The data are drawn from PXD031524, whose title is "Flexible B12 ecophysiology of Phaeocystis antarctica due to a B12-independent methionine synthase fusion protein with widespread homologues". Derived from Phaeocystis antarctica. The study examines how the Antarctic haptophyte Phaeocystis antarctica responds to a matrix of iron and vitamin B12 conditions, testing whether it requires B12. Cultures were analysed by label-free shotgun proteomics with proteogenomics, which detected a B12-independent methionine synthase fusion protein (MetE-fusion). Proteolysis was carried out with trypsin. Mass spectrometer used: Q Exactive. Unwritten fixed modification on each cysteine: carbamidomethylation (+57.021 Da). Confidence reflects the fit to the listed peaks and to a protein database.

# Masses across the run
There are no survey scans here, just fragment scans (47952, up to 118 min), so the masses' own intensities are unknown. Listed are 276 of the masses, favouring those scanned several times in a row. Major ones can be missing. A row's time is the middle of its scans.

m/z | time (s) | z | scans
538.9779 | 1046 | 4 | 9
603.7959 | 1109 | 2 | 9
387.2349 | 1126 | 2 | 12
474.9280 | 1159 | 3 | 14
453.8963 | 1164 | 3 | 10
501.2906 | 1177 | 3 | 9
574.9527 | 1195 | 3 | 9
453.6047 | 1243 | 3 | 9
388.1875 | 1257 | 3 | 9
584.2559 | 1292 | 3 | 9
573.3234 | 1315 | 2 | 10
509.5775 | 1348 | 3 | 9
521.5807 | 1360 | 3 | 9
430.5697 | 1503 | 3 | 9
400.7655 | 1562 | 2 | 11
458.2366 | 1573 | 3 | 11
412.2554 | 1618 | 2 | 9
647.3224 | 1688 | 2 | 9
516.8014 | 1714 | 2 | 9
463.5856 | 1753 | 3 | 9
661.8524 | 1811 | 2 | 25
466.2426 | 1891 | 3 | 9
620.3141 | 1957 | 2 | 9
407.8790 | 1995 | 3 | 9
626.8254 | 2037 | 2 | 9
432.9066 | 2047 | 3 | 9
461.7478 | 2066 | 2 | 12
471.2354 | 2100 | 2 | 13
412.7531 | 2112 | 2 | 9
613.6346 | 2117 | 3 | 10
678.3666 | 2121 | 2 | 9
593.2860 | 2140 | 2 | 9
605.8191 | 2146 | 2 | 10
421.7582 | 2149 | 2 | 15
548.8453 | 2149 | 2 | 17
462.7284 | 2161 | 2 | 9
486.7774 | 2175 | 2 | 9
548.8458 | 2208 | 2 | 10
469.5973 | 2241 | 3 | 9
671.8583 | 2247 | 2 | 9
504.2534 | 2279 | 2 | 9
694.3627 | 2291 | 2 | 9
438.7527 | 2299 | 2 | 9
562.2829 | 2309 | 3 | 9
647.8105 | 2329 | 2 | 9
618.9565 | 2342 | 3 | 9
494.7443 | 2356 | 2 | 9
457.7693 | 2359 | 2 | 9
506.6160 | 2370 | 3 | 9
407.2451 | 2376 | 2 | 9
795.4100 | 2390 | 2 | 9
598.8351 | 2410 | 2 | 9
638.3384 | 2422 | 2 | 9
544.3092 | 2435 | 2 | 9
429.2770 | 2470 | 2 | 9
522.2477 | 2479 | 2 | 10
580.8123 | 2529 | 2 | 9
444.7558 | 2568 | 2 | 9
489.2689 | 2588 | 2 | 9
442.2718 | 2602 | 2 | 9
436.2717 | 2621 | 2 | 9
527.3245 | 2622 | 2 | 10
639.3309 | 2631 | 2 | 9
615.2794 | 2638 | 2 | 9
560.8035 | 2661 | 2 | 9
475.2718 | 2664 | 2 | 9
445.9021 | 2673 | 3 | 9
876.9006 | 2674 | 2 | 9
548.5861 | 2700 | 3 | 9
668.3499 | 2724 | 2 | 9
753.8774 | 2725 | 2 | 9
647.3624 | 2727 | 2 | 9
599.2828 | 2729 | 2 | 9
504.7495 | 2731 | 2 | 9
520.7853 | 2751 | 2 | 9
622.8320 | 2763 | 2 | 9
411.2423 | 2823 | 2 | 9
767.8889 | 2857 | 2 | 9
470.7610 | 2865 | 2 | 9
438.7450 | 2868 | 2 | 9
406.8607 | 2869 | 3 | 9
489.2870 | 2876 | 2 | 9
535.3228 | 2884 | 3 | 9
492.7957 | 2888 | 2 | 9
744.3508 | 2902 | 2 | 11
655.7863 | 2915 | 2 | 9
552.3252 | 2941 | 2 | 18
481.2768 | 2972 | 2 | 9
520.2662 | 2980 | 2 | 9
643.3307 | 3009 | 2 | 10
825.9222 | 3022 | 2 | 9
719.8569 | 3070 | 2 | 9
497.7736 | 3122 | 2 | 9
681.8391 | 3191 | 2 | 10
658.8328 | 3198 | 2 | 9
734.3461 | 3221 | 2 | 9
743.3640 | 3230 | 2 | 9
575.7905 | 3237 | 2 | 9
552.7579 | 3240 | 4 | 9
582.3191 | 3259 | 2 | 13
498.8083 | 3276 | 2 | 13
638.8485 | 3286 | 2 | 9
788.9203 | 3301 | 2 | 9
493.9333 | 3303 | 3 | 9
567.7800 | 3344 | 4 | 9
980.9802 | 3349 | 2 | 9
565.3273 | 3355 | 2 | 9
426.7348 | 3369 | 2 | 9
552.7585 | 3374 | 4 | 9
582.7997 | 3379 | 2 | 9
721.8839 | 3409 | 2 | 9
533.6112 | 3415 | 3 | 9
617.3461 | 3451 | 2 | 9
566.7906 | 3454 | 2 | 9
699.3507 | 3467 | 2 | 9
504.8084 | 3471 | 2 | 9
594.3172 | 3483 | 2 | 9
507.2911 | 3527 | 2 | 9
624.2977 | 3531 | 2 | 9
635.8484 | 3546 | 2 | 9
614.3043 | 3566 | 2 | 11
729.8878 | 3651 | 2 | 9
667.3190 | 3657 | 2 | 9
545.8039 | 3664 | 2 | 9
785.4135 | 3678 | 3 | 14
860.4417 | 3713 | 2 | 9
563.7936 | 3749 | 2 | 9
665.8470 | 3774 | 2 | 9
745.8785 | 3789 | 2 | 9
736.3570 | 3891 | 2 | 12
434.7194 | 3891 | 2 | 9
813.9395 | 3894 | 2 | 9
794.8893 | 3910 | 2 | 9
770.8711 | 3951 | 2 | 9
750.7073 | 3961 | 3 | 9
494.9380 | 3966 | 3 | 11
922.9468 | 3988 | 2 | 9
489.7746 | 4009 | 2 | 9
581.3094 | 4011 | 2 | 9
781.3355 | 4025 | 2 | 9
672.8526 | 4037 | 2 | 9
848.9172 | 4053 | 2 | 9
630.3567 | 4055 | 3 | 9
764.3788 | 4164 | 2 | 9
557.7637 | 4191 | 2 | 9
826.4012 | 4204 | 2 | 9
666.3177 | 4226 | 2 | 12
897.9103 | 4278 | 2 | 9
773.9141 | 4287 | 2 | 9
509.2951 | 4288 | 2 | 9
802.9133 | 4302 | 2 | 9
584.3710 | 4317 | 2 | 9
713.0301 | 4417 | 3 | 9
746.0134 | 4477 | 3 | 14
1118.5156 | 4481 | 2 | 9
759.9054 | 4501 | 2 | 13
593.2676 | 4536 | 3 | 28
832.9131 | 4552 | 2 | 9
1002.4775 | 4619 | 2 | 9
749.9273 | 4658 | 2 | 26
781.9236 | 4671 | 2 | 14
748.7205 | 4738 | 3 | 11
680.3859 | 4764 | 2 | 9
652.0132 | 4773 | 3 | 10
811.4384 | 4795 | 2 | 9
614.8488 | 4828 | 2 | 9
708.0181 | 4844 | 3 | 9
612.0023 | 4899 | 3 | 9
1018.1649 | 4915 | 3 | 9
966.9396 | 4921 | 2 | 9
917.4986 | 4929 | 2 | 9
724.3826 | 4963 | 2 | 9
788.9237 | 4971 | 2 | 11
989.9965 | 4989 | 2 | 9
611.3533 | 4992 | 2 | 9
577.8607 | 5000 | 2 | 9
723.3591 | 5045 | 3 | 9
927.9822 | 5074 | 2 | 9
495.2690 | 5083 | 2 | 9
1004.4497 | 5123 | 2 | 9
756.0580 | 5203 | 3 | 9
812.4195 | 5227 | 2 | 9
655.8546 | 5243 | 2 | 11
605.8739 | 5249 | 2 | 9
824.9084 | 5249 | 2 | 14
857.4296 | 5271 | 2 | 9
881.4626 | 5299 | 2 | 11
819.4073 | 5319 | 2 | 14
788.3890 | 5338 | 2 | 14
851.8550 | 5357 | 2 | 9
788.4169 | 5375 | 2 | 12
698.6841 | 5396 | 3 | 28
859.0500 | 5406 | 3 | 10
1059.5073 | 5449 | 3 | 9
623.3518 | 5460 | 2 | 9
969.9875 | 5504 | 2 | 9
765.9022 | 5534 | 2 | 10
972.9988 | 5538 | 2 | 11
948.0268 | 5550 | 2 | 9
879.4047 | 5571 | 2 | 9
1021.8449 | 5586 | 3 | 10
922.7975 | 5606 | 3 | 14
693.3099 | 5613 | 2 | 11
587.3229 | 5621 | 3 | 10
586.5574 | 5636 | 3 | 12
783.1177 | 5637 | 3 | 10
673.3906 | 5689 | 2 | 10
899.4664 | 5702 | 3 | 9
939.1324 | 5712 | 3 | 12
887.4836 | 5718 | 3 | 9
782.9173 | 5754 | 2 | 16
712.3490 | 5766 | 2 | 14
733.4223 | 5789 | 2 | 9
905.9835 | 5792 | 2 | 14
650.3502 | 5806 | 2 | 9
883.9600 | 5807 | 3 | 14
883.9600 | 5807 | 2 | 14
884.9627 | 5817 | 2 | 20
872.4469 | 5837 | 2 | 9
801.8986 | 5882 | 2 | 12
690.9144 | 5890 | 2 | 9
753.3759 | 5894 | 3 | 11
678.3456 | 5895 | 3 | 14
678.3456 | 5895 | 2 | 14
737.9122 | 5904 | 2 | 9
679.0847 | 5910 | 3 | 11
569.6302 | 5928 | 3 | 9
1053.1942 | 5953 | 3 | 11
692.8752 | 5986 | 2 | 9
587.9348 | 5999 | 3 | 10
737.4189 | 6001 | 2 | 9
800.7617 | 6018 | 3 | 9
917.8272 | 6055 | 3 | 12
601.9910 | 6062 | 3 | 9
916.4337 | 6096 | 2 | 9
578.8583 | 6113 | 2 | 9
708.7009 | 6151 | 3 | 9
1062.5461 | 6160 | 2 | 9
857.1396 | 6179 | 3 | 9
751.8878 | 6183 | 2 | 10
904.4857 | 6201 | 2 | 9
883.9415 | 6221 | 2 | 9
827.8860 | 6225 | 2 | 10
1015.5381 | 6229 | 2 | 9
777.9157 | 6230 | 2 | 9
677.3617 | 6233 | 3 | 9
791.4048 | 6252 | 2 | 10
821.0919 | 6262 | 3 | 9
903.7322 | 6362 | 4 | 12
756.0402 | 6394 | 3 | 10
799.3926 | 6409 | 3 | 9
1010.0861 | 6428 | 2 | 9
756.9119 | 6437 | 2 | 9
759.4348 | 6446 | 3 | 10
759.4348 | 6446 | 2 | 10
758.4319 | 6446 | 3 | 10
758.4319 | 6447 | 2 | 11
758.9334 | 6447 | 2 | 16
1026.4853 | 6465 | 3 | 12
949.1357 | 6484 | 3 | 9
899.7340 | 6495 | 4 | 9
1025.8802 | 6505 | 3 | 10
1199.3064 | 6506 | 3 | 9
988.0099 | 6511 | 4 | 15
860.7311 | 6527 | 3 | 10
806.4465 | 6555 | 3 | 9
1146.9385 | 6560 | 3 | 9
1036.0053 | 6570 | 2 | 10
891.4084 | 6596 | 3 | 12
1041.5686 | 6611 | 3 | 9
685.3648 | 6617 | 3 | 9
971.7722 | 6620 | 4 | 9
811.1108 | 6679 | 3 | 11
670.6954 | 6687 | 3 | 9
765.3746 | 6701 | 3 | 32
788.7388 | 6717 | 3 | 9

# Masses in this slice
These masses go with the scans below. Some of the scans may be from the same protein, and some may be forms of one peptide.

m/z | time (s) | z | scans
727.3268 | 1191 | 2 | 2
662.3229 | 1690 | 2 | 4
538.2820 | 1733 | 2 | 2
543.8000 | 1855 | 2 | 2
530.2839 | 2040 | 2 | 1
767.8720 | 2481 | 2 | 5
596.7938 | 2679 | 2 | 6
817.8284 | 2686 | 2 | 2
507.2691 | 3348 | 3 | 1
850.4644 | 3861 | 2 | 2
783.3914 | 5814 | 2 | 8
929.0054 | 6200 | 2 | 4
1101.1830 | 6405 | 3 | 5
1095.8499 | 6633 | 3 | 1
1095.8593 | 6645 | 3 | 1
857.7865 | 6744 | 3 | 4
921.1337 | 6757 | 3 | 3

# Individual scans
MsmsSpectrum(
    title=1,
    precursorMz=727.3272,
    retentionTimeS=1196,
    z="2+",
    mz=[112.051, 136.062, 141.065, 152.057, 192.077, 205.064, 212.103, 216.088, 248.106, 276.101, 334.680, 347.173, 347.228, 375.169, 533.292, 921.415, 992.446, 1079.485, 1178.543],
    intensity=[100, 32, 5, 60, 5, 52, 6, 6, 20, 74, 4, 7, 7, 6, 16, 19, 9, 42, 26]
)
Top hit: M[Oxidation]GAVSAGESDGETVK (prob. 0.99)
Protein: Band 7 domain-containing protein (PANT1444_LOCUS19287, A0A7S0I1D2)
Explained peaks: 141.065 -> b2-CH4SO, 205.064 -> b2, 212.103 -> b3-CH4SO, 248.106 -> a3, 276.101 -> b3, 347.173 -> a4, 347.228 -> y3, 375.169 -> b4, 533.292 -> y5, 921.415 -> y9, 992.446 -> y10, 1079.485 -> y11, 1178.543 -> y12

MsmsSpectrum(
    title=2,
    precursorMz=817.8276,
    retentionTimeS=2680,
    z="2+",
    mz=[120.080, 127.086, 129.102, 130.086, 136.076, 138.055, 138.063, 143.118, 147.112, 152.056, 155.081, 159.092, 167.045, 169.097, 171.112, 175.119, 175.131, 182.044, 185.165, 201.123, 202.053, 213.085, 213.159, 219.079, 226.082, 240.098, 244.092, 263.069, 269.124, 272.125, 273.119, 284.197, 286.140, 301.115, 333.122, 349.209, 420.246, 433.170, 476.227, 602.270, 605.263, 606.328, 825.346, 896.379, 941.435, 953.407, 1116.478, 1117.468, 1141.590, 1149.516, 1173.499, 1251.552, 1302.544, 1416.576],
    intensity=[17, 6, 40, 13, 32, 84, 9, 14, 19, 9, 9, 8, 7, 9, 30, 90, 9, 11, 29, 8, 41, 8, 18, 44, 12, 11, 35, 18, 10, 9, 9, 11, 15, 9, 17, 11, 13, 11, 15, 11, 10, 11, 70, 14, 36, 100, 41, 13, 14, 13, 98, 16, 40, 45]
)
Top hit: AM[Oxidation]NEGYGAGYEWDR (prob. 0.99)
Protein: Folate receptor-like domain-containing protein (PANT1444_LOCUS19180, A0A7S0I134)
Explained peaks: 136.076 -> imm Y, 155.081 -> b2-CH4SO, 159.092 -> imm W, 175.119 -> y1, 219.079 -> b2, 226.082 -> internal-NE-H2O, 244.092 -> internal-NE, 269.124 -> b3-CH4SO, 273.119 -> y2-NH3, 301.115 -> internal-NEG, 333.122 -> b3, 476.227 -> y3, 605.263 -> y4, 825.346 -> y6, 896.379 -> y7, 953.407 -> y8, 1116.478 -> y9, 1173.499 -> y10, 1302.544 -> y11, 1416.576 -> y12

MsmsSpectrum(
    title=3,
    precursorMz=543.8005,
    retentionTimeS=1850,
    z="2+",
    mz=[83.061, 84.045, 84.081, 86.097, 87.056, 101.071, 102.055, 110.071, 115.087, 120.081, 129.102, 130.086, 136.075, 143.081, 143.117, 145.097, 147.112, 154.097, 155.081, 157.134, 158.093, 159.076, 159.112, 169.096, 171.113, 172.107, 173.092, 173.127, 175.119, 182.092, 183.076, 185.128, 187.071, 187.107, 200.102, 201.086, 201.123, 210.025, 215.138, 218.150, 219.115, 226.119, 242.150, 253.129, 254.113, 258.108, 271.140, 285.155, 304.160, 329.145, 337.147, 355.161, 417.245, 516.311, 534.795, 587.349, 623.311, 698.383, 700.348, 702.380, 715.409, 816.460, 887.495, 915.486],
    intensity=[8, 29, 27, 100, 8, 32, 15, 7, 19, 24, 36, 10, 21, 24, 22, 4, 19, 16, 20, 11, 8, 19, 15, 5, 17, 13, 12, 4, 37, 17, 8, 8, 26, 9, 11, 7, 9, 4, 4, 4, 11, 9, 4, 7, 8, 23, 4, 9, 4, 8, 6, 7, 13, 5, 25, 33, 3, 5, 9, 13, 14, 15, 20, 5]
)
Top hit: QAATQGLLER (prob. 0.99)
Protein: Uncharacterized protein (PANT1444_LOCUS533, A0A7S0H8H1)
Explained peaks: 84.045 -> imm E-H2O, 86.097 -> imm L/I, 101.071 -> a1, 102.055 -> imm E, 115.087 -> internal-AA-CO, 143.081 -> internal-AA, 143.117 -> internal-GL-CO, 145.097 -> internal-AT-CO, 155.081 -> internal-AT-H2O, 158.093 -> y1-NH3, 171.113 -> internal-GL, 172.107 -> a2, 173.092 -> internal-AT, 175.119 -> y1, 182.092 -> b2-H2O, 183.076 -> b2-NH3, 200.102 -> b2, 253.129 -> b3-H2O, 254.113 -> b3-NH3, 271.140 -> b3, 304.160 -> y2, 355.161 -> b4-NH3, 417.245 -> y3, 534.795 -> precursor-H2O²⁺, 587.349 -> y5, 698.383 -> y6-NH3, 715.409 -> y6, 816.460 -> y7, 887.495 -> y8

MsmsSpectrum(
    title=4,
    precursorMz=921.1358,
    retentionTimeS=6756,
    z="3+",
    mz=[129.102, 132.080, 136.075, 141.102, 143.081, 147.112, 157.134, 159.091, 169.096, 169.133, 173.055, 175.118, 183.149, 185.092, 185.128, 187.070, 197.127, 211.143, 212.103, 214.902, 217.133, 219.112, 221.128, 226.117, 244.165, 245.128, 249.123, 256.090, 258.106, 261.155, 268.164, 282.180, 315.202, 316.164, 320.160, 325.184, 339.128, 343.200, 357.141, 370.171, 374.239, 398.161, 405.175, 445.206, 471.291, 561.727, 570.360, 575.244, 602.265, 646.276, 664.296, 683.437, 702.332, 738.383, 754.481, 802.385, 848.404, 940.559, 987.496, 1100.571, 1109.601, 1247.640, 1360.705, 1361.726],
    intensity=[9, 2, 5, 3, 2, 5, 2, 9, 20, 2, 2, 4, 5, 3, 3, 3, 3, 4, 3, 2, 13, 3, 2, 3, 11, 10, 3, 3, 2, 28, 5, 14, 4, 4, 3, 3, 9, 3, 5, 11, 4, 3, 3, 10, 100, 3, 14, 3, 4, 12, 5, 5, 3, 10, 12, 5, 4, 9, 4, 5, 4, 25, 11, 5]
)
Top hit: DGTTFAAIAADAGTNPFAEWALVPLGGK (prob. 0.90)
Protein: Uncharacterized protein (PANT1444_LOCUS8222, A0A7S0EJE5)
Explained peaks: 129.102 -> y1-H2O, 143.081 -> internal-AA, 147.112 -> y1, 157.134 -> internal-AI-CO, 159.091 -> imm W, 169.133 -> internal-VP-CO, 173.055 -> b2, 183.149 -> internal-PL-CO, 185.128 -> internal-AI, 187.070 -> internal-AD, 197.127 -> internal-VP, 211.143 -> internal-PL, 212.103 -> internal-NP, 217.133 -> internal-PF-CO, 219.112 -> internal-FA, 221.128 -> internal-TF-CO, 245.128 -> internal-PF, 249.123 -> internal-TF, 256.090 -> b3-H2O, 258.106 -> internal-AAD, 261.155 -> y3, 268.164 -> internal-PLG, 316.164 -> internal-PFA, 320.160 -> internal-TFA, 325.184 -> internal-PLGG, 357.141 -> b4-H2O, 370.171 -> internal-GTNP, 374.239 -> y4, 445.206 -> internal-PFAE, 471.291 -> y5, 570.360 -> y6, 575.244 -> b6-H2O, 646.276 -> b7-H2O, 664.296 -> b7, 683.437 -> y7, 754.481 -> y8, 940.559 -> y9

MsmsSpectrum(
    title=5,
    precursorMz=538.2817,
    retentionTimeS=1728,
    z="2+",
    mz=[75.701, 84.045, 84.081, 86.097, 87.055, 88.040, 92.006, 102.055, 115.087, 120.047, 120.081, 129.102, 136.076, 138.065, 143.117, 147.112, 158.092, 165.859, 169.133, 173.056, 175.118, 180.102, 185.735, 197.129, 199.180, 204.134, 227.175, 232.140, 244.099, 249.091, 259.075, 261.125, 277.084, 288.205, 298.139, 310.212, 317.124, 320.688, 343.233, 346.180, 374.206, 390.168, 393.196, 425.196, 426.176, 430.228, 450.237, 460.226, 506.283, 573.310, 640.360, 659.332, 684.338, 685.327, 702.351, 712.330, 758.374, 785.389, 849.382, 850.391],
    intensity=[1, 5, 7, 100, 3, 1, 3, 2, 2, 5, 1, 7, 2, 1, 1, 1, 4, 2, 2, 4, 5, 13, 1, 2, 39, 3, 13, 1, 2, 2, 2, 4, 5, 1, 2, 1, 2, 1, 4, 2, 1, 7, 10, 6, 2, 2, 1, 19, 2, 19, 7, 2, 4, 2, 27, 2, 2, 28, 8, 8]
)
Top hit: LLM[Oxidation]EINNGR (prob. 0.99)
Protein: Uncharacterized protein (PANT1444_LOCUS19382, A0A7S0I1K4)
Explained peaks: 84.045 -> imm E-H2O, 86.097 -> imm L/I, 87.055 -> imm N, 102.055 -> imm E, 158.092 -> y1-NH3, 175.118 -> y1, 199.180 -> a2, 227.175 -> b2, 232.140 -> y2, 249.091 -> internal-M[Oxidation]E-CO, 259.075 -> internal-M[Oxidation]E-H2O, 261.125 -> internal-LM[Oxidation], 277.084 -> internal-M[Oxidation]E, 310.212 -> b3-CH4SO, 346.180 -> y3, 374.206 -> b3, 390.168 -> internal-LM[Oxidation]E, 393.196 -> y7-CH4SO²⁺, 425.196 -> y7²⁺, 460.226 -> y4, 506.283 -> precursor-CH4SO²⁺, 573.310 -> y5, 684.338 -> y6-H2O, 685.327 -> y6-NH3, 702.351 -> y6, 785.389 -> y7-CH4SO, 849.382 -> y7, 850.391 -> y7 M+1

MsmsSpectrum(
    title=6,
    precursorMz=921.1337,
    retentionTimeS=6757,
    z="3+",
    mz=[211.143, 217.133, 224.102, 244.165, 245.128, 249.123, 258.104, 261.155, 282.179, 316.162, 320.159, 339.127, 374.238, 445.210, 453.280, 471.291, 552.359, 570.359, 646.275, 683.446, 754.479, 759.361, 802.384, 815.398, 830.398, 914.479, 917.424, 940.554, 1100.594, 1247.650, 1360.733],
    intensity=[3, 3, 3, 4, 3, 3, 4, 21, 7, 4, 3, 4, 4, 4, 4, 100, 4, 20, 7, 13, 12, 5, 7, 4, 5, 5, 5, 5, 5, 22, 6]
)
The same precursor as scan 4 and at about the same time. Recurring here: scan 4's y3, y4, y5, y6, y7, y8 and y9.
Top hit: DGTTFAAIAADAGTNPFAEWALVPLGGK (prob. 0.90)
Protein: Uncharacterized protein (PANT1444_LOCUS8222, A0A7S0EJE5)
Explained peaks: 211.143 -> internal-PL, 217.133 -> internal-PF-CO, 245.128 -> internal-PF, 249.123 -> internal-TF, 261.155 -> y3, 316.162 -> internal-PFA, 320.159 -> internal-TFA, 374.238 -> y4, 445.210 -> internal-PFAE, 471.291 -> y5, 570.359 -> y6, 646.275 -> b7-H2O, 683.446 -> y7, 754.479 -> y8, 759.361 -> b8-H2O, 830.398 -> b9-H2O, 940.554 -> y9

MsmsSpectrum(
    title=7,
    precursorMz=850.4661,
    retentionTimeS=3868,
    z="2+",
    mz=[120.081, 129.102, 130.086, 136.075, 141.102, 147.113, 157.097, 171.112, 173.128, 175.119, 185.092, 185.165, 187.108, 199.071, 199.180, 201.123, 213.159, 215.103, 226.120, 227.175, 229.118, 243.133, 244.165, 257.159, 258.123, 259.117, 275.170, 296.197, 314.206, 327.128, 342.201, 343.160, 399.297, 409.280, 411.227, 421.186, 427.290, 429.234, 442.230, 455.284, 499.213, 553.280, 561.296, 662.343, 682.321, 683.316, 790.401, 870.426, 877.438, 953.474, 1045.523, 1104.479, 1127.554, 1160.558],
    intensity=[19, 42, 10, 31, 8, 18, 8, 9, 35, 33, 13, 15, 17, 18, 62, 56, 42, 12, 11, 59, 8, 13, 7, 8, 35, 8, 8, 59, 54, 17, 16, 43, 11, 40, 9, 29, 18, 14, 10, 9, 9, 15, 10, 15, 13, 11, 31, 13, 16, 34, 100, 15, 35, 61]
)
Top hit: LISLIDPASGATTNAQK (prob. 0.99)
Protein: Uncharacterized protein (PANT1444_LOCUS6131, A0A7S0EAD2)
Explained peaks: 129.102 -> y1-H2O, 130.086 -> y1-NH3, 147.113 -> y1, 173.128 -> internal-IS-CO, 199.180 -> a2, 201.123 -> internal-IS, 227.175 -> b2, 229.118 -> internal-ID, 257.159 -> y2-H2O, 275.170 -> y2, 296.197 -> b3-H2O, 314.206 -> b3, 342.201 -> internal-LID, 399.297 -> a4, 409.280 -> b4-H2O, 427.290 -> b4, 429.234 -> internal-SLID, 561.296 -> y5, 662.343 -> y6, 790.401 -> y8, 877.438 -> y9, 1045.523 -> y11, 1160.558 -> y12

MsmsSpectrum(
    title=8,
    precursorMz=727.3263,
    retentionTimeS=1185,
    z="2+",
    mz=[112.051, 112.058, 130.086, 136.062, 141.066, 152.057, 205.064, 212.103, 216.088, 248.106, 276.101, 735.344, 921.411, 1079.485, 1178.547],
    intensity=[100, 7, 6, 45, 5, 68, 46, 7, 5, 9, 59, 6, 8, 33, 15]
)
Same precursor as scan 1 and at about the same time. Recurring here: scan 1's b2, b3, y9, y11 and y12.
Top hit: M[Oxidation]GAVSAGESDGETVK (prob. 0.90)
Protein: Band 7 domain-containing protein (PANT1444_LOCUS19287, A0A7S0I1D2)
Explained peaks: 130.086 -> y1-NH3, 141.066 -> b2-CH4SO, 205.064 -> b2, 212.103 -> b3-CH4SO, 248.106 -> a3, 276.101 -> b3, 735.344 -> y7, 921.411 -> y9, 1079.485 -> y11, 1178.547 -> y12

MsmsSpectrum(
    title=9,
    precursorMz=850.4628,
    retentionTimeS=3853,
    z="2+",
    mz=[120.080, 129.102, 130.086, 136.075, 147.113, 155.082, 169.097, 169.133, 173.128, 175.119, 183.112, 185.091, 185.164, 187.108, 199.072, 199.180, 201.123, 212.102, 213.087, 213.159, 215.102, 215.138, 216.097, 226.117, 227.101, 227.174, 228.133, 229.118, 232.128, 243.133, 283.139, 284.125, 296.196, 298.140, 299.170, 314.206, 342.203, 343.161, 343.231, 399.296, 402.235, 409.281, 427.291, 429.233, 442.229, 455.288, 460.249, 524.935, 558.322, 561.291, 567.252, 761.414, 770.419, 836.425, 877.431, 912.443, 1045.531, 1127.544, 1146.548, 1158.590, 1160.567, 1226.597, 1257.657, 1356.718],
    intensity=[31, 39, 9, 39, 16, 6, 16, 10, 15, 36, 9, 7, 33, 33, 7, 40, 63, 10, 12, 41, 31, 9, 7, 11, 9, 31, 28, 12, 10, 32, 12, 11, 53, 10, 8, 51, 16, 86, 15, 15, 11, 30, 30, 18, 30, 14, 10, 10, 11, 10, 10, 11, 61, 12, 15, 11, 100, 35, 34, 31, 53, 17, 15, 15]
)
Same precursor as scan 7 and at about the same time. The peaks in common include scan 7's b2, b3, b4, y1, y5, y9, y11 and y12.
Top hit: LISLIDPASGATTNAQK (prob. 0.99)
Protein: Uncharacterized protein (PANT1444_LOCUS6131, A0A7S0EAD2)
Explained peaks: 129.102 -> y1-H2O, 130.086 -> y1-NH3, 147.113 -> y1, 199.180 -> a2, 216.097 -> internal-ASG, 227.174 -> b2, 284.125 -> internal-DPA, 296.196 -> b3-H2O, 314.206 -> b3, 342.203 -> internal-LID, 399.296 -> a4, 409.281 -> b4-H2O, 427.291 -> b4, 429.233 -> internal-SLID, 460.249 -> y4, 561.291 -> y5, 877.431 -> y9, 1045.531 -> y11, 1160.567 -> y12
Likely interfering peptide: DVQVVGDDLTVTNPVK, charge 2, m/z 849.95; its peaks: 215.102 -> b2, 343.161 -> b3, 343.231 -> y3, 442.229 -> b4, 558.322 -> y5, 1158.590 -> y11, 1257.657 -> y12

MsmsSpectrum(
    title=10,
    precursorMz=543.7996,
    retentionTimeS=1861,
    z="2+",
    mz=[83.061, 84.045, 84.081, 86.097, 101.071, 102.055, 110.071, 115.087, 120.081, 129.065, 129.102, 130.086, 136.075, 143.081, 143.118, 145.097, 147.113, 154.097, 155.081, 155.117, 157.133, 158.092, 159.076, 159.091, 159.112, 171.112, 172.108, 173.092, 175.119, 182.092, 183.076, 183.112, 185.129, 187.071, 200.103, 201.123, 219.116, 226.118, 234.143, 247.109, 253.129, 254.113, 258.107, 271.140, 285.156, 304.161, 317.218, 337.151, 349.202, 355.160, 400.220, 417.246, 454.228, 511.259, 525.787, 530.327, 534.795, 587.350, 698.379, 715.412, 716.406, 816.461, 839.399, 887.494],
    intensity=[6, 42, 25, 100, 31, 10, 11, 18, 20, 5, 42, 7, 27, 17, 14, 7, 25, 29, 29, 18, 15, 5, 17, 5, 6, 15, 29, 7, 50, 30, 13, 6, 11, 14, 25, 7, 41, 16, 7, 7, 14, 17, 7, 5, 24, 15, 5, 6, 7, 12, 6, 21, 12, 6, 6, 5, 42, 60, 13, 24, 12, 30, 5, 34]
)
The same precursor as scan 3 and at about the same time. The peaks in common include that scan's b3, y1, y2, y3, y5, y6, y7 and y8.
Top hit: QAATQGLLER (prob. 0.99)
Protein: Uncharacterized protein (PANT1444_LOCUS533, A0A7S0H8H1)
Explained peaks: 84.045 -> imm E-H2O, 86.097 -> imm L/I, 101.071 -> a1, 102.055 -> imm E, 115.087 -> internal-AA-CO, 143.081 -> internal-AA, 143.118 -> internal-GL-CO, 145.097 -> internal-AT-CO, 155.081 -> internal-AT-H2O, 158.092 -> y1-NH3, 171.112 -> internal-GL, 172.108 -> a2, 173.092 -> internal-AT, 175.119 -> y1, 182.092 -> b2-H2O, 183.076 -> b2-NH3, 200.103 -> b2, 253.129 -> b3-H2O, 254.113 -> b3-NH3, 271.140 -> b3, 304.161 -> y2, 349.202 -> y6-H2O²⁺, 355.160 -> b4-NH3, 400.220 -> y3-NH3, 417.246 -> y3, 530.327 -> y4, 534.795 -> precursor-H2O²⁺, 587.350 -> y5, 698.379 -> y6-NH3, 715.412 -> y6, 816.461 -> y7, 887.494 -> y8

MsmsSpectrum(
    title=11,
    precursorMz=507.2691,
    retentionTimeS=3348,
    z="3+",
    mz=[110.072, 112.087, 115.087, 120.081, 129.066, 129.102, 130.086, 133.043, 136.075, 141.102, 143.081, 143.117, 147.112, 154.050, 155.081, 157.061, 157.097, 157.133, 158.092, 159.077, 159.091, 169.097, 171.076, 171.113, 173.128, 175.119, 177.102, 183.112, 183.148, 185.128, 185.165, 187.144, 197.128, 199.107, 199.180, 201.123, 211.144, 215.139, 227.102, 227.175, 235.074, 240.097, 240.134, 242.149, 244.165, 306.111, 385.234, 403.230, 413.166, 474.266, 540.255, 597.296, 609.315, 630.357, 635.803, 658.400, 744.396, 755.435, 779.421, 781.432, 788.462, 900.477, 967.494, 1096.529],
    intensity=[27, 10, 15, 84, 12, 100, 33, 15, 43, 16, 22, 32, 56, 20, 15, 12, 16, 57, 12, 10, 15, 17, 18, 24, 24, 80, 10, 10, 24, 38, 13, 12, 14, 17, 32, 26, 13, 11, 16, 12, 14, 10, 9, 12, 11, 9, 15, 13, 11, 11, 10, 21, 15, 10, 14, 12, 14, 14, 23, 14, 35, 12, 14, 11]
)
Top hit: LAAAPEADLKW[Oxidation]YR (prob. 0.75)
Protein: Uncharacterized protein (PANT1444_LOCUS8222, A0A7S0EJE5), if the peptide is right
Explained peaks: 112.087 -> imm R-NH3, 136.075 -> imm Y, 157.133 -> a2, 158.092 -> y1-NH3, 159.091 -> imm W, 175.119 -> y1, 185.128 -> b2, 240.134 -> internal-AAP, 413.166 -> internal-PEAD, 540.255 -> y3, 597.296 -> y9²⁺, 781.432 -> y5, 967.494 -> y7, 1096.529 -> y8

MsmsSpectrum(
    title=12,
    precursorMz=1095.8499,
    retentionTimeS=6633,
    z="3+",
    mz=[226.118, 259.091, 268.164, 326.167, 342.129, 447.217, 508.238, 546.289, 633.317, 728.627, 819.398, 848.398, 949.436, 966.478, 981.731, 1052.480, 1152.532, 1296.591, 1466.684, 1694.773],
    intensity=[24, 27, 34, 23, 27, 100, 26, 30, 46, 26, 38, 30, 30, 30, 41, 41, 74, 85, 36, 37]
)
Top hit: EELATALNPAVGYFDPMGLGSADFWSVGNEK (prob. 0.90)
Protein: Uncharacterized protein (PANT1444_LOCUS19382, A0A7S0I1K4)
Explained peaks: 259.091 -> b2, 268.164 -> internal-PAV, 447.217 -> y4, 546.289 -> y5, 633.317 -> y6, 819.398 -> y7, 949.436 -> y8-NH3, 966.478 -> y8, 1152.532 -> y10, 1296.591 -> y12, 1466.684 -> y14, 1694.773 -> y16

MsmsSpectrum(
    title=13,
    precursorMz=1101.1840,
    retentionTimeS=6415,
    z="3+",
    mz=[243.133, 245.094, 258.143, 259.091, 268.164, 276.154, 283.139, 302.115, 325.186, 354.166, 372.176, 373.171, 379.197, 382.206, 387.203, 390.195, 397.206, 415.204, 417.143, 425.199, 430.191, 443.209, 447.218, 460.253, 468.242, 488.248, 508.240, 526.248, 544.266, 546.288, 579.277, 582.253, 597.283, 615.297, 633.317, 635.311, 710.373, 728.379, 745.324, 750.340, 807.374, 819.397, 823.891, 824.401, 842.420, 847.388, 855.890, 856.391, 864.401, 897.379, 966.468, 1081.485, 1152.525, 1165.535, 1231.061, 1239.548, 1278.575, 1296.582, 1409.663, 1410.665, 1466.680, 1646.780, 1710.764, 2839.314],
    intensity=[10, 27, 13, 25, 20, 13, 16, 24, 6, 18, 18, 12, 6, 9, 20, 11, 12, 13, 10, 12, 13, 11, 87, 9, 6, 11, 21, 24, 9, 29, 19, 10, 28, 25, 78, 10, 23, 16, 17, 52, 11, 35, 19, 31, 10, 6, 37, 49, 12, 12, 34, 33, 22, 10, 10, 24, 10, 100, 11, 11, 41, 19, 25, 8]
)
Against scan 12, the neutral mass is about 16.00 Da heavier. Shared peaks include scan 12's y4, y5, y6, y7, y8, y10, y12 and y14. Moved by the same mass: that scan's y16 to 1710.764.
Top hit: EELATALNPAVGYFDPM[Oxidation]GLGSADFWSVGNEK (prob. 0.99)
Protein: Uncharacterized protein (PANT1444_LOCUS19382, A0A7S0I1K4)
Explained peaks: 243.133 -> internal-EL, 245.094 -> internal-PM[Oxidation], 258.143 -> y2-H2O, 259.091 -> b2, 268.164 -> internal-PAV, 276.154 -> y2, 283.139 -> internal-NPA, 302.115 -> internal-PM[Oxidation]G, 325.186 -> internal-LNP, 354.166 -> b3-H2O, 372.176 -> b3, 373.171 -> y3-NH3, 382.206 -> internal-NPAV, 390.195 -> y3, 417.143 -> internal-DPM[Oxidation]G, 425.199 -> b4-H2O, 430.191 -> y4-NH3, 443.209 -> b4, 447.218 -> y4, 488.248 -> internal-PAVGY, 526.248 -> b5-H2O, 544.266 -> b5, 546.288 -> y5, 597.283 -> b6-H2O, 615.297 -> b6, 633.317 -> y6, 635.311 -> internal-PAVGYF, 710.373 -> b7-H2O, 728.379 -> b7, 807.374 -> y15²⁺, 819.397 -> y7, 823.891 -> y16-CH4SO²⁺, 824.401 -> b8-H2O, 842.420 -> b8, 855.890 -> y16²⁺, 856.391 -> y16²⁺ M+1, 966.468 -> y8, 1081.485 -> y9, 1152.525 -> y10, 1239.548 -> y11, 1278.575 -> y12-H2O, 1296.582 -> y12, 1409.663 -> y13, 1410.665 -> y13 M+1, 1466.680 -> y14, 1646.780 -> y16-CH4SO, 1710.764 -> y16

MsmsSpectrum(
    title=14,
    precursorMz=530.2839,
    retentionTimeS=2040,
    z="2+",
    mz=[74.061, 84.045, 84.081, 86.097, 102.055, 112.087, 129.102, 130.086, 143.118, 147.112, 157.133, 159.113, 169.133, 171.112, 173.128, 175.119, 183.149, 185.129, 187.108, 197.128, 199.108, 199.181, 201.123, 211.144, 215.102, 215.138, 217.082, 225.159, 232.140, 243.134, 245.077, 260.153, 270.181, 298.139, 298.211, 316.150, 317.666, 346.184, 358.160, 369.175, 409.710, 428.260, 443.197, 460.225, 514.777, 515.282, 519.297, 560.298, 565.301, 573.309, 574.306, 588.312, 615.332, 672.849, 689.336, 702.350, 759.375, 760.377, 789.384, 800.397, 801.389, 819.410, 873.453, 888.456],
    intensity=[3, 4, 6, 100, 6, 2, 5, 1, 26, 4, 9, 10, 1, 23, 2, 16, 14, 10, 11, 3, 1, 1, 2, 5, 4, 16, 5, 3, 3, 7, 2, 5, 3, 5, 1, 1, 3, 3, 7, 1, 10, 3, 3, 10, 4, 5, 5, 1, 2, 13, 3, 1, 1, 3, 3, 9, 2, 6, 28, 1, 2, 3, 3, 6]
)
Compared with scan 5, the neutral mass is about 16.00 Da lighter. The peaks in common include scan 5's y1, y2, y3, y4, y5 and y6.
Top hit: LLMEINNGR (prob. 0.99)
Protein: Uncharacterized protein (PANT1444_LOCUS19382, A0A7S0I1K4)
Explained peaks: 84.045 -> imm E-H2O, 86.097 -> imm L/I, 102.055 -> imm E, 112.087 -> imm R-NH3, 175.119 -> y1, 199.181 -> a2, 232.140 -> y2, 346.184 -> y3, 443.197 -> y4-NH3, 460.225 -> y4, 573.309 -> y5, 702.350 -> y6

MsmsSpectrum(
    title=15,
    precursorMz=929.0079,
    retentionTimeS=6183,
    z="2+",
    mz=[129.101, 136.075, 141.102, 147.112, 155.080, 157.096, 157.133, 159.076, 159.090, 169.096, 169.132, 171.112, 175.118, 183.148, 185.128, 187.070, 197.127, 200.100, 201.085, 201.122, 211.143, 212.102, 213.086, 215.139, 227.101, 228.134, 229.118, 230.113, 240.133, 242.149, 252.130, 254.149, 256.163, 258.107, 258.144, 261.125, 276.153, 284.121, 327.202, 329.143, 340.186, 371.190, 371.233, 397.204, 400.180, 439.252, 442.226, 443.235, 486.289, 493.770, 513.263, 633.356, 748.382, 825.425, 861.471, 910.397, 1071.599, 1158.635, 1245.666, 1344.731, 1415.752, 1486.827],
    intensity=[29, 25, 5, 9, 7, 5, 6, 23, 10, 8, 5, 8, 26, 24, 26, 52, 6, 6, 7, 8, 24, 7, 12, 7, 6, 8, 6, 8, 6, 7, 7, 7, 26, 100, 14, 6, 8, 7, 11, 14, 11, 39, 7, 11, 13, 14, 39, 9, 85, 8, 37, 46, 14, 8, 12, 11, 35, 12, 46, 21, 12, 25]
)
Top hit: DAALAAVSSPLLDFPIEK (prob. 0.99)
Protein: Tubulin/FtsZ 2-layer sandwich domain-containing protein (PANT1444_LOCUS8147, A0A7S0EFR3)
Explained peaks: 129.101 -> y1-H2O, 147.112 -> y1, 157.133 -> internal-AL-CO, 159.076 -> a2, 171.112 -> internal-AV, 183.148 -> internal-PL-CO, 185.128 -> internal-AL, 187.070 -> b2, 201.122 -> internal-LD-CO, 211.143 -> internal-PL, 229.118 -> internal-LD, 230.113 -> a3, 242.149 -> internal-AAV, 256.163 -> internal-AAL, 258.107 -> b3, 258.144 -> y2-H2O, 276.153 -> y2, 327.202 -> internal-AALA, 340.186 -> internal-PIE, 371.190 -> b4, 439.252 -> internal-PLLD, 442.226 -> b5, 486.289 -> y4, 513.263 -> b6, 633.356 -> y5, 748.382 -> y6, 861.471 -> y7, 1071.599 -> y9, 1158.635 -> y10, 1245.666 -> y11, 1344.731 -> y12

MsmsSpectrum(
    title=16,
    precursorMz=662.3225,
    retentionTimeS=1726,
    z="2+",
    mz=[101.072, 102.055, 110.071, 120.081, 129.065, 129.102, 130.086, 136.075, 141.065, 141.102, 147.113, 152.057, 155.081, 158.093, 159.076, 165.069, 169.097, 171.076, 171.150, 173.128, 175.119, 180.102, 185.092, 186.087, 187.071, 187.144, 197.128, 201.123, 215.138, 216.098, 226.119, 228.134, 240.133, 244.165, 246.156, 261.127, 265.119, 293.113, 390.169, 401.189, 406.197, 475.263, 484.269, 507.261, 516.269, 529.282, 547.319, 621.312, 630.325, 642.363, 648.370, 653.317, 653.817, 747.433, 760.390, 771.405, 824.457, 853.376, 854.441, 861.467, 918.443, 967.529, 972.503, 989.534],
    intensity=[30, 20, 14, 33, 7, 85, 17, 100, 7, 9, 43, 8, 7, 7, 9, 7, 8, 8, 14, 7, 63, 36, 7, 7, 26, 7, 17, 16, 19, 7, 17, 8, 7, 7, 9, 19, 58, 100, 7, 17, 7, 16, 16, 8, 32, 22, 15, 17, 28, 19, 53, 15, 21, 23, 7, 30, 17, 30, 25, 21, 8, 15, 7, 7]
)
Top hit: GEM[Oxidation]QNVTSTLAR at M+1 (prob. 0.99)
Protein: SAM domain-containing protein (PANT1444_LOCUS16094, A0A7S0F441)
Explained peaks: 101.072 -> imm Q, 102.055 -> imm E, 158.093 -> y1-NH3, 159.076 -> a2, 175.119 -> y1, 187.071 -> b2, 246.156 -> y2, 547.319 -> y5, 648.370 -> y6, 747.433 -> y7, 972.503 -> y9-NH3, 989.534 -> y9

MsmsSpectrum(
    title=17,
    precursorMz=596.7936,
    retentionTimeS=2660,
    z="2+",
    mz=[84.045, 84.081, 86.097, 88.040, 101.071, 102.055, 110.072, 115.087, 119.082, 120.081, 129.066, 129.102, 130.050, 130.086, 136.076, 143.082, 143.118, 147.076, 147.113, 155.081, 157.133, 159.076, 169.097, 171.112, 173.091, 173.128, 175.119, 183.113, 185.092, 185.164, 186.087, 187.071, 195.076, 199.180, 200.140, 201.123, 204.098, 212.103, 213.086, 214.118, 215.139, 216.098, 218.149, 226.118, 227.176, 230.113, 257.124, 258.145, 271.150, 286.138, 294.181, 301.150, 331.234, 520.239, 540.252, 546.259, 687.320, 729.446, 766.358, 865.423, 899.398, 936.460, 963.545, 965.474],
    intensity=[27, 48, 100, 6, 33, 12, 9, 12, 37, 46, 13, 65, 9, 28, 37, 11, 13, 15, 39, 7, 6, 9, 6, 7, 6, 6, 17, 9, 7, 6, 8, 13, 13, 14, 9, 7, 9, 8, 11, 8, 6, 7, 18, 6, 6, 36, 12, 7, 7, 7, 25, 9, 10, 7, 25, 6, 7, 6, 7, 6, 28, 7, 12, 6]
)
Top hit: GGRPGDFPDFK (prob. 0.98)
Protein: Uncharacterized protein (PANT1444_LOCUS19382, A0A7S0I1K4)
Explained peaks: 84.081 -> imm K-NH3, 88.040 -> imm D, 120.081 -> imm F, 129.102 -> y1-H2O, 130.086 -> y1-NH3, 147.113 -> y1, 271.150 -> b3, 294.181 -> y2, 540.252 -> b6, 687.320 -> b7, 766.358 -> b8-H2O, 899.398 -> b9
Likely interfering peptide: TQAYEGVIIAK, charge 2, m/z 596.83; its peaks: 218.149 -> y2, 230.113 -> b2, 301.150 -> b3, 331.234 -> y3, 729.446 -> y7, 963.545 -> y9

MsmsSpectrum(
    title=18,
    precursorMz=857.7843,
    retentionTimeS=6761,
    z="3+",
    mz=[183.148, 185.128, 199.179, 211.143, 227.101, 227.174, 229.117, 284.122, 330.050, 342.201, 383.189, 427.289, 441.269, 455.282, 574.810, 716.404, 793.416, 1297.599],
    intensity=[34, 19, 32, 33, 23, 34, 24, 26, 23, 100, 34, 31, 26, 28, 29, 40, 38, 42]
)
Top hit: LLDIVPEGVPLQEAFSM[Oxidation]ADEILR (prob. 0.60)
Protein: Tubulin/FtsZ 2-layer sandwich domain-containing protein (PANT1444_LOCUS8147, A0A7S0EFR3), if the peptide is right
Explained peaks: 183.148 -> internal-PL-CO, 199.179 -> a2, 211.143 -> internal-PL, 227.101 -> internal-PE, 227.174 -> b2, 229.117 -> internal-LD, 284.122 -> internal-PEG, 342.201 -> b3, 383.189 -> internal-VPEG, 427.289 -> a4, 441.269 -> internal-LDIV, 455.282 -> b4, 1297.599 -> y11

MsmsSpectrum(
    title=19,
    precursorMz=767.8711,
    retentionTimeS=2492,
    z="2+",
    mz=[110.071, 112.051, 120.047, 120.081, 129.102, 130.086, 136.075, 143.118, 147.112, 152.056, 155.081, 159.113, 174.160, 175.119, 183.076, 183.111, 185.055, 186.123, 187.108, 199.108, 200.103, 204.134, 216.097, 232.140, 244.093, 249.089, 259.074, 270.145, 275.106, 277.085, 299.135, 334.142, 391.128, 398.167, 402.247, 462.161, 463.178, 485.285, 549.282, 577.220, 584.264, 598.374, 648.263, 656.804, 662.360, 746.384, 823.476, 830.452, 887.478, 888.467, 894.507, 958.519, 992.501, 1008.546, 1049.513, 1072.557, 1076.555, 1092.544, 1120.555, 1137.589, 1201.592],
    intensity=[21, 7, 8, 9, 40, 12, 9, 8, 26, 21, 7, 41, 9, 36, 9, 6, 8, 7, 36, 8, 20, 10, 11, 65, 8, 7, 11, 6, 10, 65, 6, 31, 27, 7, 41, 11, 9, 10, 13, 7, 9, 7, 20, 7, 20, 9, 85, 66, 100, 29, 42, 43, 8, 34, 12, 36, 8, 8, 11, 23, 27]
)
Top hit: SVM[Oxidation]ENAGPALM[Oxidation]GIGR (prob. 0.99)
Protein: Tubulin/FtsZ 2-layer sandwich domain-containing protein (PANT1444_LOCUS8147, A0A7S0EFR3)
Explained peaks: 155.081 -> internal-GP, 159.113 -> a2, 175.119 -> y1, 187.108 -> b2, 216.097 -> internal-EN-CO, 232.140 -> y2, 244.093 -> internal-EN, 249.089 -> internal-M[Oxidation]E-CO, 259.074 -> internal-M[Oxidation]E-H2O, 270.145 -> b3-CH4SO, 277.085 -> internal-M[Oxidation]E, 334.142 -> b3, 391.128 -> internal-M[Oxidation]EN, 402.247 -> y4, 462.161 -> internal-M[Oxidation]ENA, 463.178 -> b4, 485.285 -> y5-CH4SO, 549.282 -> y5, 577.220 -> b5, 584.264 -> b6-CH4SO, 648.263 -> b6, 662.360 -> y6, 823.476 -> y9-CH4SO, 830.452 -> y8, 887.478 -> y9, 894.507 -> y10-CH4SO, 958.519 -> y10, 1072.557 -> y11, 1201.592 -> y12

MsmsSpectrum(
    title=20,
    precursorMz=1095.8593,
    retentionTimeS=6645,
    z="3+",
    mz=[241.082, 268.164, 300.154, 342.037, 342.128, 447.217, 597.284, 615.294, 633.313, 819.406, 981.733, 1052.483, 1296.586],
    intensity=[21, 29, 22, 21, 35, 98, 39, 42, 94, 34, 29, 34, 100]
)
The same precursor as scan 12 and at about the same time. Shared peaks include that scan's y4, y6, y7 and y12.
Top hit: EELATALNPAVGYFDPMGLGSADFWSVGNEK (prob. 0.60)
Protein: Uncharacterized protein (PANT1444_LOCUS19382, A0A7S0I1K4), if the peptide is right
Explained peaks: 241.082 -> b2-H2O, 268.164 -> internal-PAV, 447.217 -> y4, 597.284 -> b6-H2O, 615.294 -> b6, 633.313 -> y6, 819.406 -> y7, 1296.586 -> y12

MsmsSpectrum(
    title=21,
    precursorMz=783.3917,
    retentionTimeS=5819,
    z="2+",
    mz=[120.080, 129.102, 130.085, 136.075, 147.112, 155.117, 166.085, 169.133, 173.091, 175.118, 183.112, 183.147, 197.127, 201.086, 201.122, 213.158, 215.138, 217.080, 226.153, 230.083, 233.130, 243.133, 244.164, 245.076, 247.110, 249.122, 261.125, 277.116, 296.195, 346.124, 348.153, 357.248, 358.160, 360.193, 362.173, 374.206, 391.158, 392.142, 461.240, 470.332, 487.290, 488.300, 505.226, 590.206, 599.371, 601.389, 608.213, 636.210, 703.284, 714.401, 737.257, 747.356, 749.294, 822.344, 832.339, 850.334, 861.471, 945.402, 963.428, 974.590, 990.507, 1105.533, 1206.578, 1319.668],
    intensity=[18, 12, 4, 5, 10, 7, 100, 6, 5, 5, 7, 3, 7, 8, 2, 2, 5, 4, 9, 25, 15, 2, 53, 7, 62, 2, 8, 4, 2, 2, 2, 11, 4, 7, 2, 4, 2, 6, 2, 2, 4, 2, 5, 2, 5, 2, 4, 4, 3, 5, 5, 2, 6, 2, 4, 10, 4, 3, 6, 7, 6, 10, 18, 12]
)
Top hit: no reliable match

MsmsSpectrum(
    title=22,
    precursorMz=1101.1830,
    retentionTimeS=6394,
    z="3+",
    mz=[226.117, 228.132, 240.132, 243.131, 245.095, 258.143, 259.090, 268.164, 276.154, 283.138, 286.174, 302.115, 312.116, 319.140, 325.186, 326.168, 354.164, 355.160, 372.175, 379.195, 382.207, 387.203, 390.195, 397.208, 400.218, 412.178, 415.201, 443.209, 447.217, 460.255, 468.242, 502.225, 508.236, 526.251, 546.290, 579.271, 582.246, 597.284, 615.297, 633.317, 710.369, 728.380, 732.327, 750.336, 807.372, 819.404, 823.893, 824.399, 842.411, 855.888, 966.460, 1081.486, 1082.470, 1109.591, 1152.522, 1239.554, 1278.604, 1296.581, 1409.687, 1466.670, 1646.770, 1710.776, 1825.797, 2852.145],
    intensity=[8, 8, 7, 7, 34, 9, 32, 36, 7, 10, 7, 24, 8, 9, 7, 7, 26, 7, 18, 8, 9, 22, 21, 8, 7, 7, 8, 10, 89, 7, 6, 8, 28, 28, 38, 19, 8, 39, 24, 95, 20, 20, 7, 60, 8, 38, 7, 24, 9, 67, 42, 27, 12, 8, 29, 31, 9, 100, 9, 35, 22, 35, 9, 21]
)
Same precursor as scan 13 and at about the same time. Recurring here: that scan's y10, y11, y12, y13, y14, y15²⁺, y16 and y16²⁺.
Top hit: EELATALNPAVGYFDPM[Oxidation]GLGSADFWSVGNEK (prob. 0.99)
Protein: Uncharacterized protein (PANT1444_LOCUS19382, A0A7S0I1K4)
Explained peaks: 228.132 -> internal-LN, 243.131 -> internal-EL, 245.095 -> internal-PM[Oxidation], 258.143 -> y2-H2O, 259.090 -> b2, 268.164 -> internal-PAV, 276.154 -> y2, 283.138 -> internal-NPA, 286.174 -> internal-LAT, 302.115 -> internal-PM[Oxidation]G, 325.186 -> internal-LNP, 354.164 -> b3-H2O, 372.175 -> b3, 382.207 -> internal-NPAV, 390.195 -> y3, 400.218 -> internal-TALN, 415.201 -> internal-PM[Oxidation]GL, 443.209 -> b4, 447.217 -> y4, 526.251 -> b5-H2O, 546.290 -> y5, 597.284 -> b6-H2O, 615.297 -> b6, 633.317 -> y6, 710.369 -> b7-H2O, 728.380 -> b7, 807.372 -> y15²⁺, 819.404 -> y7, 823.893 -> y16-CH4SO²⁺, 824.399 -> b8-H2O, 842.411 -> b8, 855.888 -> y16²⁺, 966.460 -> y8, 1081.486 -> y9, 1109.591 -> b11, 1152.522 -> y10, 1239.554 -> y11, 1296.581 -> y12, 1409.687 -> y13, 1466.670 -> y14, 1646.770 -> y16-CH4SO, 1710.776 -> y16, 1825.797 -> y17

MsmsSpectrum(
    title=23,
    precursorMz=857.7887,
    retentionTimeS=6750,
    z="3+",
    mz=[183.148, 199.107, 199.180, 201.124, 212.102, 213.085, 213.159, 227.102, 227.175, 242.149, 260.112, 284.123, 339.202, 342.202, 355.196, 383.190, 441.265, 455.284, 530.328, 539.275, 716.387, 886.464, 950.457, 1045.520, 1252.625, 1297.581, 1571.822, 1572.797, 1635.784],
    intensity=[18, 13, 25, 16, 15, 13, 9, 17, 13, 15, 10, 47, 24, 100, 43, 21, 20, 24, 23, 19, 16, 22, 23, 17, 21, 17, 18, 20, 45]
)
Top hit: LLDIVPEGVPLQEAFSM[Oxidation]ADEILR (prob. 0.90)
Protein: Tubulin/FtsZ 2-layer sandwich domain-containing protein (PANT1444_LOCUS8147, A0A7S0EFR3)
Explained peaks: 199.180 -> a2, 227.175 -> b2, 284.123 -> internal-PEG, 339.202 -> internal-PLQ, 342.202 -> b3, 383.190 -> internal-VPEG, 455.284 -> b4, 530.328 -> y4, 716.387 -> y6, 886.464 -> y8-CH4SO, 950.457 -> y8, 1635.784 -> y14

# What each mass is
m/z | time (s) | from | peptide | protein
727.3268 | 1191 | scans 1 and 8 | M[Oxidation]GAVSAGESDGETVK | Band 7 domain-containing protein (A0A7S0I1D2)
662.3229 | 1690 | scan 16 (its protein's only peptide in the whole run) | GEM[Oxidation]QNVTSTLAR at M+1 | SAM domain-containing protein (A0A7S0F441) (rests on one peptide)
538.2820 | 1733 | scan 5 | LLM[Oxidation]EINNGR | Uncharacterized protein (A0A7S0I1K4)
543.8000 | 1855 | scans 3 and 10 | QAATQGLLER | Uncharacterized protein (A0A7S0H8H1)
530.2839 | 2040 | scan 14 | LLMEINNGR | Uncharacterized protein (A0A7S0I1K4)
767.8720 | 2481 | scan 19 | SVM[Oxidation]ENAGPALM[Oxidation]GIGR | Tubulin/FtsZ 2-layer sandwich domain-containing protein (A0A7S0EFR3)
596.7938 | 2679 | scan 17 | GGRPGDFPDFK | Uncharacterized protein (A0A7S0I1K4)
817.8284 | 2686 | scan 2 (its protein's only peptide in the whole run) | AM[Oxidation]NEGYGAGYEWDR | Folate receptor-like domain-containing protein (A0A7S0I134) (rests on one peptide)
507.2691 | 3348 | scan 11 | LAAAPEADLKW[Oxidation]YR (uncertain) | Uncharacterized protein (A0A7S0EJE5), if the peptide is right
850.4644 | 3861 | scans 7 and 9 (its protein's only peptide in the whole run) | LISLIDPASGATTNAQK | Uncharacterized protein (A0A7S0EAD2) (rests on one peptide)
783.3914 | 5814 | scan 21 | unknown | -
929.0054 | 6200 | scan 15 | DAALAAVSSPLLDFPIEK | Tubulin/FtsZ 2-layer sandwich domain-containing protein (A0A7S0EFR3)
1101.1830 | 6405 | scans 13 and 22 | EELATALNPAVGYFDPM[Oxidation]GLGSADFWSVGNEK | Uncharacterized protein (A0A7S0I1K4)
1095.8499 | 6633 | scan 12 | EELATALNPAVGYFDPMGLGSADFWSVGNEK | Uncharacterized protein (A0A7S0I1K4)
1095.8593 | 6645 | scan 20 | EELATALNPAVGYFDPMGLGSADFWSVGNEK (uncertain) | Uncharacterized protein (A0A7S0I1K4), if the peptide is right
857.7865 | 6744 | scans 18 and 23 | LLDIVPEGVPLQEAFSM[Oxidation]ADEILR | Tubulin/FtsZ 2-layer sandwich domain-containing protein (A0A7S0EFR3)
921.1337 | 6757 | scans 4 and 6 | DGTTFAAIAADAGTNPFAEWALVPLGGK | Uncharacterized protein (A0A7S0EJE5)

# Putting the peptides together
- Scans 5, 12, 13, 14, 17 and 22: 3 peptides of Uncharacterized protein (PANT1444_LOCUS19382, A0A7S0I1K4). These scans cover residues 32-62, 145-155 and 184-192 of its 229 residues. Scan 20 may belong here too.
- Scans 15, 19 and 23: 3 peptides of Tubulin/FtsZ 2-layer sandwich domain-containing protein (PANT1444_LOCUS8147, A0A7S0EFR3). These scans cover residues 6-28, 53-67 and 76-93 of its 214 residues. Scan 18 may belong here too.